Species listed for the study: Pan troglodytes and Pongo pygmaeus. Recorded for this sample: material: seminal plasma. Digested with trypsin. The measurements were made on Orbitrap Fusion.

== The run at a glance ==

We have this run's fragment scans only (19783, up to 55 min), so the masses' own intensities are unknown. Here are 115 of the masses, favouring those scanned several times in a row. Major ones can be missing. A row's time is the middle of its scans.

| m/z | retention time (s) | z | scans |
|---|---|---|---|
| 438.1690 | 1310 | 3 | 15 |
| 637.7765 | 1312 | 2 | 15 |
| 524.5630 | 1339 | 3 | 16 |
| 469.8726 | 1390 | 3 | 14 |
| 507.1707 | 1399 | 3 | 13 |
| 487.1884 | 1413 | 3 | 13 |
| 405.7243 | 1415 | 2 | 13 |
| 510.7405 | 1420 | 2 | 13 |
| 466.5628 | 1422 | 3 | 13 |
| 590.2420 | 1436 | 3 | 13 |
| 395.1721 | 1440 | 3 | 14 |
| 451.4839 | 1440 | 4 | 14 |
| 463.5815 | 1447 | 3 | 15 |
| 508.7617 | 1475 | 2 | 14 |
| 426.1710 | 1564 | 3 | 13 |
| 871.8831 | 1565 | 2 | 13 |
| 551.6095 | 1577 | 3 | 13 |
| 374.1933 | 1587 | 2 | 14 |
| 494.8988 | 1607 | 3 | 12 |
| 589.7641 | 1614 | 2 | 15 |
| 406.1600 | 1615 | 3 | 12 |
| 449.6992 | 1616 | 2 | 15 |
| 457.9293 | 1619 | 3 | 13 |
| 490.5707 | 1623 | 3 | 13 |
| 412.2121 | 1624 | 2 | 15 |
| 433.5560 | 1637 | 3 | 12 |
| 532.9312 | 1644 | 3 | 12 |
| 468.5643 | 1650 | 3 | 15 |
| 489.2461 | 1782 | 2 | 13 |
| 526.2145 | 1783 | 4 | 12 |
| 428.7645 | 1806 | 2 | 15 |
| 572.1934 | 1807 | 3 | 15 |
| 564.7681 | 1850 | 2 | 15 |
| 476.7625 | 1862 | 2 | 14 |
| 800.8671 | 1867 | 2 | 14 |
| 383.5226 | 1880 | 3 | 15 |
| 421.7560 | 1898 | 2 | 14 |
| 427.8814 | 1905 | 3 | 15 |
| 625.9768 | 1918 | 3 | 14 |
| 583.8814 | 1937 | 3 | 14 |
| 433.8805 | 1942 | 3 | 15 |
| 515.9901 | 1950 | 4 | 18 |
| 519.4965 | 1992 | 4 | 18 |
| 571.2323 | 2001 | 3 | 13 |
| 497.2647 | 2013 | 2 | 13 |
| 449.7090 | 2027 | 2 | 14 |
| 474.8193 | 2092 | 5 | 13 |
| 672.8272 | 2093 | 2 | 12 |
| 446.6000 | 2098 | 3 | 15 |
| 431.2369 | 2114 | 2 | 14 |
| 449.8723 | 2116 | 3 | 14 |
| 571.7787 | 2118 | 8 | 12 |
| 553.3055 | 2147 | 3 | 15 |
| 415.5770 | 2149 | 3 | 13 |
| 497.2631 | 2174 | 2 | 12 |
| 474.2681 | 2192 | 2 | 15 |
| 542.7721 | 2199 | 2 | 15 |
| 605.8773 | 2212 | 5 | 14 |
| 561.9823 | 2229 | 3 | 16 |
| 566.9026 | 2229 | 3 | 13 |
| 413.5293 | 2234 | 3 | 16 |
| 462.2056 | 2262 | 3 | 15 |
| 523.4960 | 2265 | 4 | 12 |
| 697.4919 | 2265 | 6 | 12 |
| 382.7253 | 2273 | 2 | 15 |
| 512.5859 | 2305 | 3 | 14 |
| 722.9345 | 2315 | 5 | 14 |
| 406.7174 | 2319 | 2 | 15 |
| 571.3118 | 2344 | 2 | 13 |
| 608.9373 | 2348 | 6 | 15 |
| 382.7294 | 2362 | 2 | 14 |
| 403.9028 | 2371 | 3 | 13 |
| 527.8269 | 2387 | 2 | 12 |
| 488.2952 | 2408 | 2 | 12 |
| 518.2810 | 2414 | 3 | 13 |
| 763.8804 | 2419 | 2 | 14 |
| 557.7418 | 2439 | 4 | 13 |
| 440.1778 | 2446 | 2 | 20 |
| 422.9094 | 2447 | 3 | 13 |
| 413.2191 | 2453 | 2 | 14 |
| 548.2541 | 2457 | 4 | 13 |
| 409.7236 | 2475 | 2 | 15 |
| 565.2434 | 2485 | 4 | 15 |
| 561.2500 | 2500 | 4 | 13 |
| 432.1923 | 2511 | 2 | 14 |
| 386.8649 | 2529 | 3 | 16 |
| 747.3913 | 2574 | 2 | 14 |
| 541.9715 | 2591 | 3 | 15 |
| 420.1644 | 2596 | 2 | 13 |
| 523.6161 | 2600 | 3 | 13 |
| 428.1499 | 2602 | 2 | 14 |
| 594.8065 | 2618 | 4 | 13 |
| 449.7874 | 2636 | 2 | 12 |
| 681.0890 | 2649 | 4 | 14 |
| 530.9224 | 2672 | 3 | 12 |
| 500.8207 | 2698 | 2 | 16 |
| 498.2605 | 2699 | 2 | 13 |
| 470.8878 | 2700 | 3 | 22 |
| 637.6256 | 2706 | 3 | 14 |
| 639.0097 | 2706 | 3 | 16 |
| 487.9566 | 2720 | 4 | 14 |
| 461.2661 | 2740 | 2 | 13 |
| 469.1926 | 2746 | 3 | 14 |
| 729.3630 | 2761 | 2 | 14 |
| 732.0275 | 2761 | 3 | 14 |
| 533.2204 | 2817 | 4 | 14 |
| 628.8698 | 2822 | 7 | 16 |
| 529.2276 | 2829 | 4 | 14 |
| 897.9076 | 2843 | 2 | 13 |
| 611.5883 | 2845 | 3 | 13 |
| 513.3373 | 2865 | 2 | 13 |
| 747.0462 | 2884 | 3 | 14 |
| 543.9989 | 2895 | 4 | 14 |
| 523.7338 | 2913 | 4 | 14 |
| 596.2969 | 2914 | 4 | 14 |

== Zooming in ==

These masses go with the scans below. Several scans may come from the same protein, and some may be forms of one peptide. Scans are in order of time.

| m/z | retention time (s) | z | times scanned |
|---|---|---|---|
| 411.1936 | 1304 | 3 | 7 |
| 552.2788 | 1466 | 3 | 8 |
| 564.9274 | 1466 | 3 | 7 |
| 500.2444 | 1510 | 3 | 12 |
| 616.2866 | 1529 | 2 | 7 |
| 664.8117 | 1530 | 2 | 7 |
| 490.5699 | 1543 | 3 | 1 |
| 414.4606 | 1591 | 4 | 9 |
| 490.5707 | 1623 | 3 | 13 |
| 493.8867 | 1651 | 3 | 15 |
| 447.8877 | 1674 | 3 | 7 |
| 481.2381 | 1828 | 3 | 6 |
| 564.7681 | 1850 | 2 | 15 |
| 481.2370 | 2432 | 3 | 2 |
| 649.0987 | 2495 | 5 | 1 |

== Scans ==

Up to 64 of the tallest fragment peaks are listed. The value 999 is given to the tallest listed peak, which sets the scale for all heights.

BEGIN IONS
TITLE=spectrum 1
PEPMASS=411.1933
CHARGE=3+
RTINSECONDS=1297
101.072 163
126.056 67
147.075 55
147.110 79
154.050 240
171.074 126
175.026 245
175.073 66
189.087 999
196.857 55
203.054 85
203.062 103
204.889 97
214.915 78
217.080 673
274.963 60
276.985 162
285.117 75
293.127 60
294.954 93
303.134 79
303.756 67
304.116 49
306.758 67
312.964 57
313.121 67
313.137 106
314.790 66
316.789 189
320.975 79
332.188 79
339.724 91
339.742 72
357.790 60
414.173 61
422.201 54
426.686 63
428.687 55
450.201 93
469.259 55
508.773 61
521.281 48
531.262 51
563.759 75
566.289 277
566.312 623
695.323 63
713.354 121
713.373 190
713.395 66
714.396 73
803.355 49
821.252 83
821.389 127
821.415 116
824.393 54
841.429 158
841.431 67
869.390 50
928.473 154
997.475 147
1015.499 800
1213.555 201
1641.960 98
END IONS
Match: SESSQFPHGQK (99%)
Protein: Semenogelin I isoform a preproprotein (SEMG1, A4K2P2)
Fragment assignments: {"101.072": "imm. Q", "147.075": "internal SS-CO", "147.110": "y1", "175.073": "internal SS", "189.087": "a2", "217.080": "b2", "304.116": "b3", "332.188": "y3", "450.201": "internal SSQF", "469.259": "y4", "563.759": "y10-H2O++", "566.312": "y5", "713.373": "y6", "824.393": "y7-NH3", "841.431": "y7", "928.473": "y8", "997.475": "y9-H2O", "1015.499": "y9"}

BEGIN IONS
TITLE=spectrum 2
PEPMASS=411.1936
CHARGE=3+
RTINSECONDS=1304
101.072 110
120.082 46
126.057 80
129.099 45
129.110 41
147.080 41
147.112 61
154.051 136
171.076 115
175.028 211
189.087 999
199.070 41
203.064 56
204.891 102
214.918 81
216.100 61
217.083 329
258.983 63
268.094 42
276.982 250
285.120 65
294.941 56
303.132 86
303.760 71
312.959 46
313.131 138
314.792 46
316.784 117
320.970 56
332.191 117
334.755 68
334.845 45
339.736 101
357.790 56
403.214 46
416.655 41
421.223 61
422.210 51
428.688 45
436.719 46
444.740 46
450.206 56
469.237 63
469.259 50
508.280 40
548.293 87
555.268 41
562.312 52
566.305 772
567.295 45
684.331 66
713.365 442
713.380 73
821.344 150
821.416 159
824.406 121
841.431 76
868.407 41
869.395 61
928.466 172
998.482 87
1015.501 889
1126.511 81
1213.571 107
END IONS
Same precursor as scan 1 and at about the same time. The peaks in common include scan 1's y1, y3, y4, y5, y6, y7, y8 and y9.
Match: SESSQFPHGQK (99%)
Protein: Semenogelin I isoform a preproprotein (SEMG1, A4K2P2)
Fragment assignments: {"101.072": "imm. Q", "120.082": "imm. F", "147.112": "y1", "189.087": "a2", "199.070": "b2-H2O", "216.100": "internal SQ", "217.083": "b2", "285.120": "internal SSQ-H2O", "303.132": "internal SSQ", "332.191": "y3", "421.223": "y7++", "469.259": "y4", "566.305": "y5", "713.380": "y6", "824.406": "y7-NH3", "841.431": "y7", "928.466": "y8", "998.482": "y9-NH3", "1015.501": "y9", "1126.511": "y10-H2O"}

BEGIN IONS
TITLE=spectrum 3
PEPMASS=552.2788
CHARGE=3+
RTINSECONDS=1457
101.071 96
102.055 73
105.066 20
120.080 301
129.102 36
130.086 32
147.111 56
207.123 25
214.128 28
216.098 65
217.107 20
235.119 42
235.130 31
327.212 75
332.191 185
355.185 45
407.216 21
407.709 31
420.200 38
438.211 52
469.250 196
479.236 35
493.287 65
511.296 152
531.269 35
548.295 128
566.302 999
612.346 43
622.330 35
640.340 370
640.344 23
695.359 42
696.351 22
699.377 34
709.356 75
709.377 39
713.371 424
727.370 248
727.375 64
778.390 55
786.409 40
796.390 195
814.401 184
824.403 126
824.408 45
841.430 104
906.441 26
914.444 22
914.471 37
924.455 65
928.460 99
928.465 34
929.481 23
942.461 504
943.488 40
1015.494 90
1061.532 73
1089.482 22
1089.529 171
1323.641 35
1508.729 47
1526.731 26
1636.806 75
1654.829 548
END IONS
Compared with scan 2, the neutral mass is about 423.26 Da heavier. Shared peaks include scan 2's y1, y3, y4, y5, y6, y7, y8 and y9. Shifted by that mass: scan 2's b2 to 640.340 (b6 here).
Match: GRLPSESSQFPHGQK (98%)
Protein: Semenogelin I isoform a preproprotein (SEMG1, A4K2P2)
Fragment assignments: {"101.071": "imm. Q", "102.055": "imm. E", "120.080": "imm. F", "129.102": "y1-H2O", "130.086": "y1-NH3", "147.111": "y1", "207.123": "internal PH-CO", "214.128": "b2", "216.098": "internal SQ", "235.119": "internal PH", "235.130": "y4++", "327.212": "b3", "332.191": "y3", "355.185": "b7-H2O++", "407.709": "b8++", "420.200": "internal PHGQ", "469.250": "y4", "493.287": "b5-H2O", "511.296": "b5", "566.302": "y5", "612.346": "a6", "622.330": "b6-H2O", "640.340": "b6", "696.351": "y6-NH3", "699.377": "a7", "709.356": "b7-H2O", "713.371": "y6", "727.375": "b7", "786.409": "a8", "796.390": "b8-H2O", "814.401": "b8", "824.403": "y7-NH3", "841.430": "y7", "914.471": "a9", "924.455": "b9-H2O", "928.465": "y8", "942.461": "b9", "1015.494": "y9", "1061.532": "a10", "1089.529": "b10", "1323.641": "b12", "1508.729": "b14", "1654.829": "prec"}

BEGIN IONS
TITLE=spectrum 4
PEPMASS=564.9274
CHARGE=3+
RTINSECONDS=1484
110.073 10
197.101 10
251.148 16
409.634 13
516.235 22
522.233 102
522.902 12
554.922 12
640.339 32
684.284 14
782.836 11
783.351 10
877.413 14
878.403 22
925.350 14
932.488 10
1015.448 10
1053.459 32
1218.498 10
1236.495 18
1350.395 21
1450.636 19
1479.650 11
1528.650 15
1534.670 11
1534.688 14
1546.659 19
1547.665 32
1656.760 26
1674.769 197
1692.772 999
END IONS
Match: no confident match

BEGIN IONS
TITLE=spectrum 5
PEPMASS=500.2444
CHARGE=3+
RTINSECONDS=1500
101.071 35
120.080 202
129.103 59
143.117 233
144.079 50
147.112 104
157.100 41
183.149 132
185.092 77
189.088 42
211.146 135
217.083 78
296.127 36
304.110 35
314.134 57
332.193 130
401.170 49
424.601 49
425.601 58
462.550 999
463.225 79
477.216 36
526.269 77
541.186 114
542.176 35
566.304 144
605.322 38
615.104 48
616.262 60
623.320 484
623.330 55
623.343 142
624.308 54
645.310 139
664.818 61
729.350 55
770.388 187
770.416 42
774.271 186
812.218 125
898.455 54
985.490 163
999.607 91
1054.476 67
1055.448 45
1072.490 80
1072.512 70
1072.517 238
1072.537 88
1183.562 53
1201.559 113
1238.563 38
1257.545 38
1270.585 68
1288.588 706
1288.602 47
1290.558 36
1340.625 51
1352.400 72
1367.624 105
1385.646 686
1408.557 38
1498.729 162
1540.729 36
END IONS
Match: LPSESSQFPH[Carbamidomethyl]GQK (75%)
Protein: Semenogelin I isoform a preproprotein (SEMG1, A4K2P2), if the peptide is right
Fragment assignments: {"101.071": "imm. Q", "120.080": "imm. F", "129.103": "y1-H2O", "147.112": "y1", "183.149": "a2", "185.092": "internal PS", "189.088": "internal SE-CO", "211.146": "b2", "217.083": "internal SE", "314.134": "internal PSE", "332.193": "y3", "462.550": "y12+++", "526.269": "y4", "623.330": "y5", "729.350": "b7", "770.388": "y6", "898.455": "y7", "985.490": "y8", "1072.517": "y9", "1183.562": "y10-H2O", "1201.559": "y10", "1270.585": "y11-H2O", "1288.588": "y11", "1367.624": "y12-H2O", "1385.646": "y12", "1498.729": "prec"}

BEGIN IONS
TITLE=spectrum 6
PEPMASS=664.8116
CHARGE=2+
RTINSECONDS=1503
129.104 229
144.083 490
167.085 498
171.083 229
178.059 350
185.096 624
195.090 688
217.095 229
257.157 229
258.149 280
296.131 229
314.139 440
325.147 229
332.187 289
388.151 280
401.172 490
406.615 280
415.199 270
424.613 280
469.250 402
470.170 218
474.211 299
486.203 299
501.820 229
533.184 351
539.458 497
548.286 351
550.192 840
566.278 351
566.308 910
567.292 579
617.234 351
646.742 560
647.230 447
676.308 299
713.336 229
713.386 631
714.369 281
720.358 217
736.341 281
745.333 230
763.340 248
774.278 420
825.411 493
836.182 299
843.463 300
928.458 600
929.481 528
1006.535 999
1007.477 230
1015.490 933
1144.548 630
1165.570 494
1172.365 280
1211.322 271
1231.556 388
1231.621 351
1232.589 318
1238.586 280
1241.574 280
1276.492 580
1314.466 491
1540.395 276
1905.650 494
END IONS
Against scan 2, this peptide measures about 97.05 Da heavier. Shared peaks include scan 2's y3, y4, y5, y6, y8 and y9. Moved by the same mass: scan 2's b2 to 314.139 (b3 here).
Match: PSESSQFPHGQK (99%)
Protein: Semenogelin I isoform a preproprotein (SEMG1, A4K2P2)
Fragment assignments: {"129.104": "y1-H2O", "167.085": "b2-H2O", "185.096": "b2", "258.149": "y2-NH3", "296.131": "b3-H2O", "314.139": "b3", "332.187": "y3", "401.172": "b4", "469.250": "y4", "566.308": "y5", "713.386": "y6", "745.333": "b7-H2O", "763.340": "b7", "928.458": "y8", "1015.490": "y9", "1144.548": "y10", "1231.556": "y11"}

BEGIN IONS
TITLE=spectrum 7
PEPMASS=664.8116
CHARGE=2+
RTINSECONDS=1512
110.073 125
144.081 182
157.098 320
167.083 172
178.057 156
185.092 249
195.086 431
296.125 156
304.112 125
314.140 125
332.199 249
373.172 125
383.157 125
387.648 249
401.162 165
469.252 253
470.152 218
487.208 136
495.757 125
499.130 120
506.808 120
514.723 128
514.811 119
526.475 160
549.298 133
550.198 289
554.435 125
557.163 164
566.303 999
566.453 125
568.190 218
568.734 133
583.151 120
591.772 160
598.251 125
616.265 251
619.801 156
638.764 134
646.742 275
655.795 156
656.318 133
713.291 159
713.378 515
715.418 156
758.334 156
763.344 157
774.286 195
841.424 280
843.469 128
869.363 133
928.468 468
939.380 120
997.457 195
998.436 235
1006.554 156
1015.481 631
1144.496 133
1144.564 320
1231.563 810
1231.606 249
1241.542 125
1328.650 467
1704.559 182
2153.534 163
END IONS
The same precursor as scan 6 and at about the same time. Shared peaks include that scan's b3, b4, y4, y5, y6, y8, y9 and y11.
Match: PSESSQFPHGQK (99%)
Protein: Semenogelin I isoform a preproprotein (SEMG1, A4K2P2)
Fragment assignments: {"110.073": "imm. H", "157.098": "a2", "167.083": "b2-H2O", "185.092": "b2", "296.125": "b3-H2O", "314.140": "b3", "332.199": "y3", "373.172": "a4", "383.157": "b4-H2O", "401.162": "b4", "469.252": "y4", "566.303": "y5", "591.772": "b11++", "598.251": "b6-H2O", "616.265": "b6", "713.378": "y6", "841.424": "y7", "928.468": "y8", "997.457": "b9", "1015.481": "y9", "1231.563": "y11"}

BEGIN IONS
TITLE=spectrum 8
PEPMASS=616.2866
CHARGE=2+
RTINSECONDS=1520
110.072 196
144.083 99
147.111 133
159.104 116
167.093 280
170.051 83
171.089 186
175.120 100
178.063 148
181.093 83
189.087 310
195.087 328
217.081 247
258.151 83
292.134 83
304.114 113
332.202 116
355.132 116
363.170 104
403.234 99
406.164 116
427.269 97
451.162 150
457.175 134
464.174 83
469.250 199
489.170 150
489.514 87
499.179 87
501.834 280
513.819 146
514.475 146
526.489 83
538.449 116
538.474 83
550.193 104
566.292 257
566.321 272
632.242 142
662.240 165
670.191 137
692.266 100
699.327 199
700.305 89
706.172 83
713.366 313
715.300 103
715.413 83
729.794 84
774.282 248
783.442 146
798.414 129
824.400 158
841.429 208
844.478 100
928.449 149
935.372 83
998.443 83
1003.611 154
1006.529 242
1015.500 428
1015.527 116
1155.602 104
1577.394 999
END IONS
Same neutral mass as scan 2, at another charge, but 4 min later. The peaks in common include that scan's b2, y1, y4, y6, y7, y8 and y9.
Match: SESSQFPHGQK (99%)
Protein: Semenogelin I isoform a preproprotein (SEMG1, A4K2P2)
Fragment assignments: {"110.072": "imm. H", "147.111": "y1", "189.087": "a2", "217.081": "b2", "304.114": "b3", "469.250": "y4", "713.366": "y6", "824.400": "y7-NH3", "841.429": "y7", "928.449": "y8", "1015.500": "y9"}

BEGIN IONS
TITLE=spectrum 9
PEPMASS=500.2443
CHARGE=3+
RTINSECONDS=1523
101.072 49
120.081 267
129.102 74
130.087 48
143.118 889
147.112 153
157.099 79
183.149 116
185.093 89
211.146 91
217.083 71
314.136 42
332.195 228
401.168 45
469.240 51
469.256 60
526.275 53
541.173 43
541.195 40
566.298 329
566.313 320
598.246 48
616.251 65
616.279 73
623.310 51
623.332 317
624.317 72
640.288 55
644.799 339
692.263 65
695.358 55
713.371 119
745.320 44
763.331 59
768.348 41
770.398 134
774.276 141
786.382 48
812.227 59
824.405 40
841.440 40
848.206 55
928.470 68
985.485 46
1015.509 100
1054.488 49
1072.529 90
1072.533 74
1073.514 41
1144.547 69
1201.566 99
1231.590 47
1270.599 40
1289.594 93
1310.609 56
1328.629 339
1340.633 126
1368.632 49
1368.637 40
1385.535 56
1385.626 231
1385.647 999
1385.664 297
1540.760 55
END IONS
Match: LPSE[Carbamidomethyl]SSQFPHGQK (45%) / LPSESSQFPH[Carbamidomethyl]GQK (20%)
The peaks do not settle the modification site.
Protein: Semenogelin I isoform a preproprotein (SEMG1, A4K2P2), if the peptide is right
Fragment assignments (best match): {"101.072": "imm. Q", "120.081": "imm. F", "129.102": "y1-H2O", "130.087": "y1-NH3", "147.112": "y1", "157.099": "internal PS-CO", "183.149": "a2", "185.093": "internal PS", "211.146": "b2", "332.195": "y3", "469.256": "y4", "566.298": "y5", "640.288": "b6-H2O", "644.799": "y11++", "713.371": "y6", "768.348": "b7-H2O", "786.382": "b7", "824.405": "y7-NH3", "841.440": "y7", "928.470": "y8", "1015.509": "y9", "1201.566": "y10", "1270.599": "y11-H2O", "1368.632": "y12-NH3", "1385.647": "y12"}

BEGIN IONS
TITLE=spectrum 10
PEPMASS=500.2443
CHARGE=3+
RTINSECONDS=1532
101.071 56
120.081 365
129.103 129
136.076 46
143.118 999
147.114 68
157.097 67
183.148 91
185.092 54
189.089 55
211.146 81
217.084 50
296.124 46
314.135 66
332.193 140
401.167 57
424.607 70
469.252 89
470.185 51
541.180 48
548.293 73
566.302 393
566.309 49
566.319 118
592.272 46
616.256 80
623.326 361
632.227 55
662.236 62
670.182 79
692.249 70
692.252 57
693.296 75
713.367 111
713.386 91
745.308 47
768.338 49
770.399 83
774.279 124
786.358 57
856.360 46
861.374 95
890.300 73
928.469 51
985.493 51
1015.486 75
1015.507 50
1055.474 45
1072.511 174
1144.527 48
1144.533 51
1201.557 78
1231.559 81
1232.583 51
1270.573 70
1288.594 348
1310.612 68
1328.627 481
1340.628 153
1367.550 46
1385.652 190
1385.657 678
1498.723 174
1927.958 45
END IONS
Against scan 3, this peptide measures about 156.10 Da lighter. The peaks in common include that scan's y1, y3, y4, y5, y6, y8 and y9. Moved by the same mass: that scan's b9 to 786.358 (b7 here).
Match: LPSE[Carbamidomethyl]SSQFPHGQK (55%)
Protein: Semenogelin I isoform a preproprotein (SEMG1, A4K2P2), if the peptide is right
Fragment assignments: {"101.071": "imm. Q", "120.081": "imm. F", "129.103": "y1-H2O", "147.114": "y1", "183.148": "a2", "211.146": "b2", "332.193": "y3", "469.252": "y4", "566.302": "y5", "592.272": "y10-H2O++", "713.367": "y6", "768.338": "b7-H2O", "786.358": "b7", "928.469": "y8", "1015.486": "y9", "1201.557": "y10", "1270.573": "y11-H2O", "1288.594": "y11", "1385.652": "y12", "1498.723": "prec"}

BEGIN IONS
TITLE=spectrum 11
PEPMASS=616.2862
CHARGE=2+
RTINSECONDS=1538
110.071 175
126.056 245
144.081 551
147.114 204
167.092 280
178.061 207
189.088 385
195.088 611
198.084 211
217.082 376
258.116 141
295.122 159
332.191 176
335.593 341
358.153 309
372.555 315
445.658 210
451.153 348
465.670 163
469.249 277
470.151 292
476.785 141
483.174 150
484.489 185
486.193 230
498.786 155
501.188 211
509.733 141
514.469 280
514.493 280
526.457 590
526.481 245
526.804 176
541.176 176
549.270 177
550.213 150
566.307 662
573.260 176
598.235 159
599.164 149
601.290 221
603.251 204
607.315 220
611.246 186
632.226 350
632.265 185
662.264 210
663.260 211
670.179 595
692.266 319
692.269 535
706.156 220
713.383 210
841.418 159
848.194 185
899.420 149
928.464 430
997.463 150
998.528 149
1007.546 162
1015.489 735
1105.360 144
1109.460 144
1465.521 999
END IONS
The same neutral mass as scan 1, in a different charge state, but 4 min later. The peaks in common include that scan's y1, y3, y4, y5, y6, y7, y8 and y9.
Match: SESSQFPHGQK (99%)
Protein: Semenogelin I isoform a preproprotein (SEMG1, A4K2P2)
Fragment assignments: {"110.071": "imm. H", "147.114": "y1", "189.088": "a2", "217.082": "b2", "332.191": "y3", "469.249": "y4", "501.188": "b5-H2O", "549.270": "y5-NH3", "566.307": "y5", "713.383": "y6", "841.418": "y7", "928.464": "y8", "1015.489": "y9"}

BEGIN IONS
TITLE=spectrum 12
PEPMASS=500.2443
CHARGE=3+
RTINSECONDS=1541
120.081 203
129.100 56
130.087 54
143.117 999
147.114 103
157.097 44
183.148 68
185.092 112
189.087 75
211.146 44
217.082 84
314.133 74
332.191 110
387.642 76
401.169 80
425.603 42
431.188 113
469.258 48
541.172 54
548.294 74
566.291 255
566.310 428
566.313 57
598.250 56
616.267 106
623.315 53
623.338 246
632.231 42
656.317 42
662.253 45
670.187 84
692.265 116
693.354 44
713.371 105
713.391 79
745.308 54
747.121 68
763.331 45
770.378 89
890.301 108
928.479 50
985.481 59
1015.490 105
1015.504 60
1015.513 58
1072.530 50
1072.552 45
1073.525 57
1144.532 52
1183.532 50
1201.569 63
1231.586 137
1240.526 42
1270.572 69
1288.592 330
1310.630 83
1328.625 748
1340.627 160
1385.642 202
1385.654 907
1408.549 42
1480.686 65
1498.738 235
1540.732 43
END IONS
Relative to scan 3, this peptide measures about 156.10 Da lighter. Recurring here: scan 3's y1, y3, y4, y5, y6, y8 and y9.
Match: LPSE[Carbamidomethyl]SSQFPHGQK (65%)
Protein: Semenogelin I isoform a preproprotein (SEMG1, A4K2P2), if the peptide is right
Fragment assignments: {"120.081": "imm. F", "130.087": "y1-NH3", "147.114": "y1", "183.148": "a2", "211.146": "b2", "332.191": "y3", "469.258": "y4", "566.310": "y5", "713.371": "y6", "928.479": "y8", "1015.490": "y9", "1183.532": "y10-H2O", "1201.569": "y10", "1270.572": "y11-H2O", "1288.592": "y11", "1385.642": "y12", "1498.738": "prec"}

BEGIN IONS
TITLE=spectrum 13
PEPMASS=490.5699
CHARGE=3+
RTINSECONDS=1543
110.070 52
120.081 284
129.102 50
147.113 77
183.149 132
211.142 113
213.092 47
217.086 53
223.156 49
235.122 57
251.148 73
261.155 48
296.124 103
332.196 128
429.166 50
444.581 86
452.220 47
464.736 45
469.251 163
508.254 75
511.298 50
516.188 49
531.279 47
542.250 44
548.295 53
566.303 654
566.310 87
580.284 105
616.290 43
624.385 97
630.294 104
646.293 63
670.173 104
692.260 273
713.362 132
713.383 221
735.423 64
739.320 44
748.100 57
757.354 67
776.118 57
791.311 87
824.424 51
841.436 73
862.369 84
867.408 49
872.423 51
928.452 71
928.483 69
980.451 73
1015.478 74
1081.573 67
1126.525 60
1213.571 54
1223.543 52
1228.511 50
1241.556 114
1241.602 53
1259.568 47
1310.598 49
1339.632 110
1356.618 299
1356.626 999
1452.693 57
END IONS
Relative to scan 6, this peptide measures about 141.08 Da heavier. Shared peaks include scan 6's y3, y4, y5, y6, y8 and y9. Shifted by that mass: scan 6's b4 to 542.250 (b5 here).
Match: LPS[Formyl]ESSQFPHGQK (80%)
Protein: Semenogelin I isoform a preproprotein (SEMG1, A4K2P2), if the peptide is right
Fragment assignments: {"110.070": "imm. H", "120.081": "imm. F", "129.102": "y1-H2O", "147.113": "y1", "183.149": "a2", "211.142": "b2", "332.196": "y3", "429.166": "internal PS[Formyl]ES", "452.220": "y4-NH3", "464.736": "y8++", "469.251": "y4", "508.254": "y9++", "542.250": "b5", "566.303": "y5", "630.294": "y11++", "713.383": "y6", "739.320": "b7-H2O", "841.436": "y7", "928.452": "y8", "1015.478": "y9", "1126.525": "y10-H2O", "1241.556": "y11-H2O", "1259.568": "y11", "1356.618": "y12"}

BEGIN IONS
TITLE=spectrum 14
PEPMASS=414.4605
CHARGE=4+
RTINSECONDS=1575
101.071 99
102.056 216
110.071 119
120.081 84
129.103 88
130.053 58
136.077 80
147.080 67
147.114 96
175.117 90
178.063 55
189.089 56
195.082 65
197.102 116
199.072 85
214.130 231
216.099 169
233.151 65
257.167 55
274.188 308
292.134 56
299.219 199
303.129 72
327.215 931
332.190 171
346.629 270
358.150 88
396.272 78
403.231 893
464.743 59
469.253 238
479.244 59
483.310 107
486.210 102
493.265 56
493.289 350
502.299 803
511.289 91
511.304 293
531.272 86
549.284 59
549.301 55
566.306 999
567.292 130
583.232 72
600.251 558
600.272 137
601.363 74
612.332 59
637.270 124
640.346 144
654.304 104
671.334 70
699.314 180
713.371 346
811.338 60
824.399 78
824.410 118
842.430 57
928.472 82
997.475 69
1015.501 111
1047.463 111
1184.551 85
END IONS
Same neutral mass as scan 3, at another charge, but 2 min later. The peaks in common include scan 3's b6, y1, y3, y4, y5, y6, y8 and y9.
Match: GRLPSESSQFPHGQK (99%)
Protein: Semenogelin I isoform a preproprotein (SEMG1, A4K2P2)
Fragment assignments: {"101.071": "imm. Q", "102.056": "imm. E", "110.071": "imm. H", "120.081": "imm. F", "129.103": "y1-H2O", "147.114": "y1", "197.102": "b2-NH3", "214.130": "b2", "216.099": "internal SQ", "299.219": "a3", "303.129": "internal SSQ", "327.215": "b3", "332.190": "y3", "464.743": "y8++", "469.253": "y4", "483.310": "a5", "493.289": "b5-H2O", "511.304": "b5", "549.284": "y5-NH3", "566.306": "y5", "640.346": "b6", "713.371": "y6", "824.410": "y7-NH3", "928.472": "y8", "997.475": "y9-H2O", "1015.501": "y9"}

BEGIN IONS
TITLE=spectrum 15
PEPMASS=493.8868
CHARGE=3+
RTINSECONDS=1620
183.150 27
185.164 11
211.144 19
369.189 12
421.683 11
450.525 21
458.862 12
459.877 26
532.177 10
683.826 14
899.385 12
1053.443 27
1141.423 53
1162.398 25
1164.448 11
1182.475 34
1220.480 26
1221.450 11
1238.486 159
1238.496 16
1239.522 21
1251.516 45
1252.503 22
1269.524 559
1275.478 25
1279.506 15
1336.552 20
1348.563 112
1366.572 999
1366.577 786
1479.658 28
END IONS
Match: unassigned

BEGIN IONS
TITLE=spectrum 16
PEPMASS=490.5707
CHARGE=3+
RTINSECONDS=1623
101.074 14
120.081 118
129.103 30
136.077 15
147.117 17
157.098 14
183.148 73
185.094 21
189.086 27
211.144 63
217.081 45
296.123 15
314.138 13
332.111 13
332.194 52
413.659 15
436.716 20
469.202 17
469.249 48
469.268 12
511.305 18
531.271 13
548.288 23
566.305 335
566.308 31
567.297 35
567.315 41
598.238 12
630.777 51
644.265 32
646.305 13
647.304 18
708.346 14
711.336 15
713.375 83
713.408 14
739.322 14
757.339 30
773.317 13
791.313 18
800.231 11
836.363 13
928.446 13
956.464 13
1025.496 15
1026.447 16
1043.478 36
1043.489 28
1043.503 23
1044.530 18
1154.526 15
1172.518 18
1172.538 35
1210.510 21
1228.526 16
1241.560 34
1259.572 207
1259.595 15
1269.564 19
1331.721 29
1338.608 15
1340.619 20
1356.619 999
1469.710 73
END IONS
Against scan 6, the neutral mass is about 141.08 Da heavier. Recurring here: scan 6's y3, y4, y5 and y6.
Match: LPSESS[Formyl]QFPHGQK (80%) / LPSES[Formyl]SQFPHGQK (10%)
The peaks do not settle the modification site.
Protein: Semenogelin I isoform a preproprotein (SEMG1, A4K2P2)
Fragment assignments (best match): {"120.081": "imm. F", "129.103": "y1-H2O", "157.098": "internal PS-CO", "183.148": "a2", "185.094": "internal PS", "189.086": "internal SE-CO", "211.144": "b2", "217.081": "internal SE", "296.123": "internal PSE-H2O", "314.138": "internal PSE", "332.111": "internal ESS[Formyl]", "332.194": "y3", "469.249": "y4", "566.305": "y5", "713.375": "y6", "739.322": "b7-H2O", "757.339": "b7", "956.464": "y8", "1043.489": "y9", "1154.526": "y10-H2O", "1172.538": "y10", "1241.560": "y11-H2O", "1259.572": "y11", "1338.608": "y12-H2O", "1356.619": "y12", "1469.710": "prec"}

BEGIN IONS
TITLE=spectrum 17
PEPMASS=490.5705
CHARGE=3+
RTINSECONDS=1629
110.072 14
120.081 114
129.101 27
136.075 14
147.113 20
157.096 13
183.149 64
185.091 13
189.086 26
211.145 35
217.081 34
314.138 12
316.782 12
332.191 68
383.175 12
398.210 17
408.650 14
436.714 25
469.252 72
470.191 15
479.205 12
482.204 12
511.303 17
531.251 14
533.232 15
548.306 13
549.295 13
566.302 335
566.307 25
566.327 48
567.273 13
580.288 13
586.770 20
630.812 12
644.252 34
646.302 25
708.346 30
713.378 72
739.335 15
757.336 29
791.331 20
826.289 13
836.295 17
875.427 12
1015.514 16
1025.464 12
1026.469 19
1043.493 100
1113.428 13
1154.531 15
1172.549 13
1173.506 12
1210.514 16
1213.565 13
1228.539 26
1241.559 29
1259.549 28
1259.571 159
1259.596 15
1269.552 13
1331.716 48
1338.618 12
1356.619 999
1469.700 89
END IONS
Match: LPSES[Formyl]SQFPHGQK (45%) / LPSESS[Formyl]QFPHGQK (45%)
The peaks do not settle the modification site.
Protein: Semenogelin I isoform a preproprotein (SEMG1, A4K2P2)
Fragment assignments (best match): {"110.072": "imm. H", "120.081": "imm. F", "129.101": "y1-H2O", "147.113": "y1", "157.096": "internal PS-CO", "183.149": "a2", "185.091": "internal PS", "189.086": "internal SE-CO", "211.145": "b2", "217.081": "internal SE", "332.191": "y3", "469.252": "y4", "566.307": "y5", "586.770": "y10++", "644.252": "internal PSES[Formyl]SQ", "713.378": "y6", "739.335": "b7-H2O", "757.336": "b7", "1025.464": "y9-H2O", "1026.469": "y9-NH3", "1043.493": "y9", "1154.531": "y10-H2O", "1172.549": "y10", "1241.559": "y11-H2O", "1259.571": "y11", "1338.618": "y12-H2O", "1356.619": "y12", "1469.700": "prec"}

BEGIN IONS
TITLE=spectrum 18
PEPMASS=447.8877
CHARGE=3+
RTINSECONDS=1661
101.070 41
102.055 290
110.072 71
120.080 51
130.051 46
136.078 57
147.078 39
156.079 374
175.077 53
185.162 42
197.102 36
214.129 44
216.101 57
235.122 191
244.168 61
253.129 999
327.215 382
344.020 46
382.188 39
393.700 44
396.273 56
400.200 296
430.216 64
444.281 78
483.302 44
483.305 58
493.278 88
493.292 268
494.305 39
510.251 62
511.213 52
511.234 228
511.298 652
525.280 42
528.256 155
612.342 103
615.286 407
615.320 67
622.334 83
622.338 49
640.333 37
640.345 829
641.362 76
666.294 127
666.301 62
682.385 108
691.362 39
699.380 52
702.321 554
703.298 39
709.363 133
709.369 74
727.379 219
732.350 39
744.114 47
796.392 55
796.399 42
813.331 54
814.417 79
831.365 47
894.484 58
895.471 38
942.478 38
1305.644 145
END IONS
Compared with scan 14, this peptide measures about 313.17 Da lighter. Recurring here: that scan's b2, b3, b5 and b6. Shifted by that mass: that scan's y4 to 156.079 (y1 here), y5 to 253.129 (y2 here), y6 to 400.200 (y3 here), y8 to 615.286 (y5 here), y9 to 702.321 (y6 here).
Match: GRLPSESSQFPH (99%)
Protein: Semenogelin I isoform a preproprotein (SEMG1, A4K2P2)
Fragment assignments: {"101.070": "imm. Q", "102.055": "imm. E", "110.072": "imm. H", "120.080": "imm. F", "156.079": "y1", "197.102": "b2-NH3", "214.129": "b2", "235.122": "y2-H2O", "253.129": "y2", "327.215": "b3", "382.188": "y3-H2O", "400.200": "y3", "483.305": "a5", "493.292": "b5-H2O", "510.251": "y4-H2O", "511.234": "y4-NH3", "511.298": "b5", "528.256": "y4", "615.286": "y5", "622.334": "b6-H2O", "640.345": "b6", "699.380": "a7", "702.321": "y6", "709.363": "b7-H2O", "727.379": "b7", "796.392": "b8-H2O", "814.417": "b8", "831.365": "y7", "942.478": "b9"}

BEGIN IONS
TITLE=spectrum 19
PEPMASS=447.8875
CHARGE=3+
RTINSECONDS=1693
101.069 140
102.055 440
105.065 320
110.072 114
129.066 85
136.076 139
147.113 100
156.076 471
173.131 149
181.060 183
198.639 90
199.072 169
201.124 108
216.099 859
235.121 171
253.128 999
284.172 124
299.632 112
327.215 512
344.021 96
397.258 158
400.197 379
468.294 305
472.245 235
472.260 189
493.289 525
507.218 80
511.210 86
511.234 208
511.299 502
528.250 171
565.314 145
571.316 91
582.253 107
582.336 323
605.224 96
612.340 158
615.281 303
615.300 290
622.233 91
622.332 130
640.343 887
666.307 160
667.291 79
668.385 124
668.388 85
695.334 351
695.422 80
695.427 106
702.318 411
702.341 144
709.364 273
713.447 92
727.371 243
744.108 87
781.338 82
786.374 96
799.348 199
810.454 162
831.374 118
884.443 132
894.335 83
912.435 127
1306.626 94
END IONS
The same precursor as scan 18. Shared peaks include scan 18's b7, y1, y2, y3, y4, y5, y6 and y7.
Match: GRLPSESSQFPH (99%)
Protein: Semenogelin I isoform a preproprotein (SEMG1, A4K2P2)
Fragment assignments: {"101.069": "imm. Q", "102.055": "imm. E", "110.072": "imm. H", "156.076": "y1", "216.099": "internal SQ", "253.128": "y2", "299.632": "y5-NH3++", "327.215": "b3", "400.197": "y3", "493.289": "b5-H2O", "511.234": "y4-NH3", "511.299": "b5", "528.250": "y4", "612.340": "a6", "615.281": "y5", "622.332": "b6-H2O", "640.343": "b6", "702.318": "y6", "709.364": "b7-H2O", "727.371": "b7", "831.374": "y7"}

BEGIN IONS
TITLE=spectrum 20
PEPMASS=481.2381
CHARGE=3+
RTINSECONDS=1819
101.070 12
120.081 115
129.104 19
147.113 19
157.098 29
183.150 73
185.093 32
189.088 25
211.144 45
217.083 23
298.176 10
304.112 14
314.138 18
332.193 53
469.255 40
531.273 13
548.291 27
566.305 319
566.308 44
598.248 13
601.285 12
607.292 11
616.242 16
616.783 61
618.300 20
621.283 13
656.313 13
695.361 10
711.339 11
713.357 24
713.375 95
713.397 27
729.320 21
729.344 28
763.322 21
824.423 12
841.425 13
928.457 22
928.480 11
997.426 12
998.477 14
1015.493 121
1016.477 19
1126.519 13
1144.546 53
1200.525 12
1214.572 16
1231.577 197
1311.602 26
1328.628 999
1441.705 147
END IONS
Relative to scan 6, the neutral mass is about 113.08 Da heavier. The peaks in common include that scan's y3, y4, y5, y6, y8, y9, y10 and y11. Shifted by that mass: scan 6's b2 to 298.176 (b3 here).
Match: LPSESSQFPHGQK (99%)
Protein: Semenogelin I isoform a preproprotein (SEMG1, A4K2P2)
Fragment assignments: {"101.070": "imm. Q", "120.081": "imm. F", "129.104": "y1-H2O", "147.113": "y1", "157.098": "internal PS-CO", "183.150": "a2", "185.093": "internal PS", "189.088": "internal SE-CO", "211.144": "b2", "217.083": "internal SE", "298.176": "b3", "304.112": "internal SES", "314.138": "internal PSE", "332.193": "y3", "469.255": "y4", "566.305": "y5", "601.285": "b6", "607.292": "y11-H2O++", "656.313": "y12-NH3++", "711.339": "b7-H2O", "713.375": "y6", "729.344": "b7", "841.425": "y7", "928.457": "y8", "998.477": "y9-NH3", "1015.493": "y9", "1126.519": "y10-H2O", "1144.546": "y10", "1231.577": "y11", "1311.602": "y12-NH3", "1328.628": "y12", "1441.705": "prec"}

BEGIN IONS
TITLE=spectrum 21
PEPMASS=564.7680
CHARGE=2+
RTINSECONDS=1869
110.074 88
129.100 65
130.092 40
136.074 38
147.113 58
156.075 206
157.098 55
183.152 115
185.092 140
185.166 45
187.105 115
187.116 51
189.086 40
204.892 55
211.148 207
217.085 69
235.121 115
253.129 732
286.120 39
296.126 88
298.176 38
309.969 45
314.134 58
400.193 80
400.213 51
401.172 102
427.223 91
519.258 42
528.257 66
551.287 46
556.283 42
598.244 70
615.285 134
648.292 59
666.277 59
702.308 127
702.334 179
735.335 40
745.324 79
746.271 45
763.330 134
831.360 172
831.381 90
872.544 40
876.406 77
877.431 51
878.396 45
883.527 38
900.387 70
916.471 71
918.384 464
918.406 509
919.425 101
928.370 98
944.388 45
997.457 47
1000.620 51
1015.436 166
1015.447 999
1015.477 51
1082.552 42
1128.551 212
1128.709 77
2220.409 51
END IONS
Compared with scan 19, the neutral mass is about 213.12 Da lighter. Recurring here: scan 19's y1, y2, y3, y4, y5, y6 and y7. Moved by the same mass: scan 19's b5 to 298.176 (b3 here), b6 to 427.223 (b4 here).
Match: LPSESSQFPH (99%)
Protein: Semenogelin I isoform a preproprotein (SEMG1, A4K2P2)
Fragment assignments: {"110.074": "imm. H", "156.075": "y1", "157.098": "internal PS-CO", "183.152": "a2", "185.092": "internal PS", "211.148": "b2", "235.121": "y2-H2O", "253.129": "y2", "296.126": "internal PSE-H2O", "298.176": "b3", "314.134": "internal PSE", "400.193": "y3", "427.223": "b4", "528.257": "y4", "615.285": "y5", "702.308": "y6", "831.360": "y7", "876.406": "b8", "900.387": "y8-H2O", "918.406": "y8", "997.457": "y9-H2O", "1015.447": "y9"}

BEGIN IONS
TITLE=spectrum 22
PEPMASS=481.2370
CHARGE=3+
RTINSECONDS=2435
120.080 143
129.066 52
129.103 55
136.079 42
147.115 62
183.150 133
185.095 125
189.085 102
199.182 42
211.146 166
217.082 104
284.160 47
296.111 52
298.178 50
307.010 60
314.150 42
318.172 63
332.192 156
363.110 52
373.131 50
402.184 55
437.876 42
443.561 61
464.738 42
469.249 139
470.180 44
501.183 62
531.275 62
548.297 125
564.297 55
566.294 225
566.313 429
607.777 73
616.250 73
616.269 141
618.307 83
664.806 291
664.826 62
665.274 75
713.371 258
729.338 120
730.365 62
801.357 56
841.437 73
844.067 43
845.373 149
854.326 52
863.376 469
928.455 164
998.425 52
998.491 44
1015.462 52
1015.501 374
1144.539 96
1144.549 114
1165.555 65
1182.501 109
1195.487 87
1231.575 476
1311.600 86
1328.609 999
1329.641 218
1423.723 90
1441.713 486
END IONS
The same precursor as scan 20, but 10 min later. Recurring here: scan 20's y5, y6, y7, y8, y9, y10, y11 and y12.
Match: LPSESSQFPHGQK (99%)
Protein: Semenogelin I isoform a preproprotein (SEMG1, A4K2P2)
Fragment assignments: {"120.080": "imm. F", "129.103": "y1-H2O", "147.115": "y1", "183.150": "a2", "211.146": "b2", "217.082": "internal SE", "298.178": "b3", "332.192": "y3", "464.738": "y8++", "469.249": "y4", "566.313": "y5", "607.777": "y11-NH3++", "664.806": "y12++", "713.371": "y6", "729.338": "b7", "841.437": "y7", "928.455": "y8", "1015.501": "y9", "1144.539": "y10", "1231.575": "y11", "1311.600": "y12-NH3", "1328.609": "y12", "1441.713": "prec"}

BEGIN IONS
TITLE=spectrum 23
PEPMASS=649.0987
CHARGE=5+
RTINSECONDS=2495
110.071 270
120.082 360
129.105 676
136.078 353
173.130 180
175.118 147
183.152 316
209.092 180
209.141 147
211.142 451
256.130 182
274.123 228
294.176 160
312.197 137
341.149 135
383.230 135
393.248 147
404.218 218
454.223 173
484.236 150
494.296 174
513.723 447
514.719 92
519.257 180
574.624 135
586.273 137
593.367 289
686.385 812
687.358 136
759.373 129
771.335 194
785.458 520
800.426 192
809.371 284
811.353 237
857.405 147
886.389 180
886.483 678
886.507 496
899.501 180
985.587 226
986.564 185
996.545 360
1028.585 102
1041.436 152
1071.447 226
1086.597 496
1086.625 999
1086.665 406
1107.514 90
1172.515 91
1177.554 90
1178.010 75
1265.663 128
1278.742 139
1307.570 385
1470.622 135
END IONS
Match: GKQQTESKGSFSIQ[Deamidated]YTYHVDANDHDQTR (50%) / GKQQTESKGSFSIQYTYHVDANDHDQTR picked at isotope +1 (25%) / GKQQ[Deamidated]TESKGSFSIQYTYHVDANDHDQTR (5%) / GKQ[Deamidated]QTESKGSFSIQYTYHVDANDHDQTR (5%)
The 1 Da shift has two readings: isotope or deamidation.
Protein: Semenogelin I isoform a preproprotein (SEMG1, A4K2P2)
Fragment assignments (best match): {"110.071": "imm. H", "120.082": "imm. F", "136.078": "imm. Y", "175.118": "y1", "404.218": "y3", "519.257": "y4", "759.373": "b7", "771.335": "y6", "857.405": "y22+++", "1071.447": "y9", "1178.010": "y20++", "1307.570": "y11", "1470.622": "y12"}

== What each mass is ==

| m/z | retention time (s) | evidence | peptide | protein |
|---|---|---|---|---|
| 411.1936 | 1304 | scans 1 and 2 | SESSQFPHGQK | SEMG1 |
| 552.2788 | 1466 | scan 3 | GRLPSESSQFPHGQK | SEMG1 |
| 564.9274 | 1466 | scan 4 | unknown | - |
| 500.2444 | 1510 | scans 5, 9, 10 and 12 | LPSESSQFPH[Carbamidomethyl]GQK (uncertain) | SEMG1, if the peptide is right |
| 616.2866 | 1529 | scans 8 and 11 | SESSQFPHGQK | SEMG1 |
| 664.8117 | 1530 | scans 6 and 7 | PSESSQFPHGQK | SEMG1 |
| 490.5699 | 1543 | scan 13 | LPS[Formyl]ESSQFPHGQK (uncertain) | SEMG1, if the peptide is right |
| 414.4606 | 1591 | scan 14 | GRLPSESSQFPHGQK | SEMG1 |
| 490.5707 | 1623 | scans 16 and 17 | LPSESS[Formyl]QFPHGQK (site uncertain) | SEMG1 |
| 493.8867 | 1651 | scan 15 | unknown | - |
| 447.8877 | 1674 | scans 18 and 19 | GRLPSESSQFPH | SEMG1 |
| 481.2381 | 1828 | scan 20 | LPSESSQFPHGQK | SEMG1 |
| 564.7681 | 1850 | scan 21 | LPSESSQFPH | SEMG1 |
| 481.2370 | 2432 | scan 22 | LPSESSQFPHGQK | SEMG1 |
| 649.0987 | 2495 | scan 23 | GKQQTESKGSFSIQ[Deamidated]YTYHVDANDHDQTR (uncertain) | SEMG1 |

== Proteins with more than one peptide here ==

- Scans 1, 2, 3, 6, 7, 8, 11, 14, 16, 17, 18, 19, 20, 21, 22 and 23: 7 peptides of Semenogelin I isoform a preproprotein (SEMG1, A4K2P2). These scans cover residues 30-44 and 53-80 of its 702 residues. Scans 5, 9, 10, 12 and 13 may belong here too.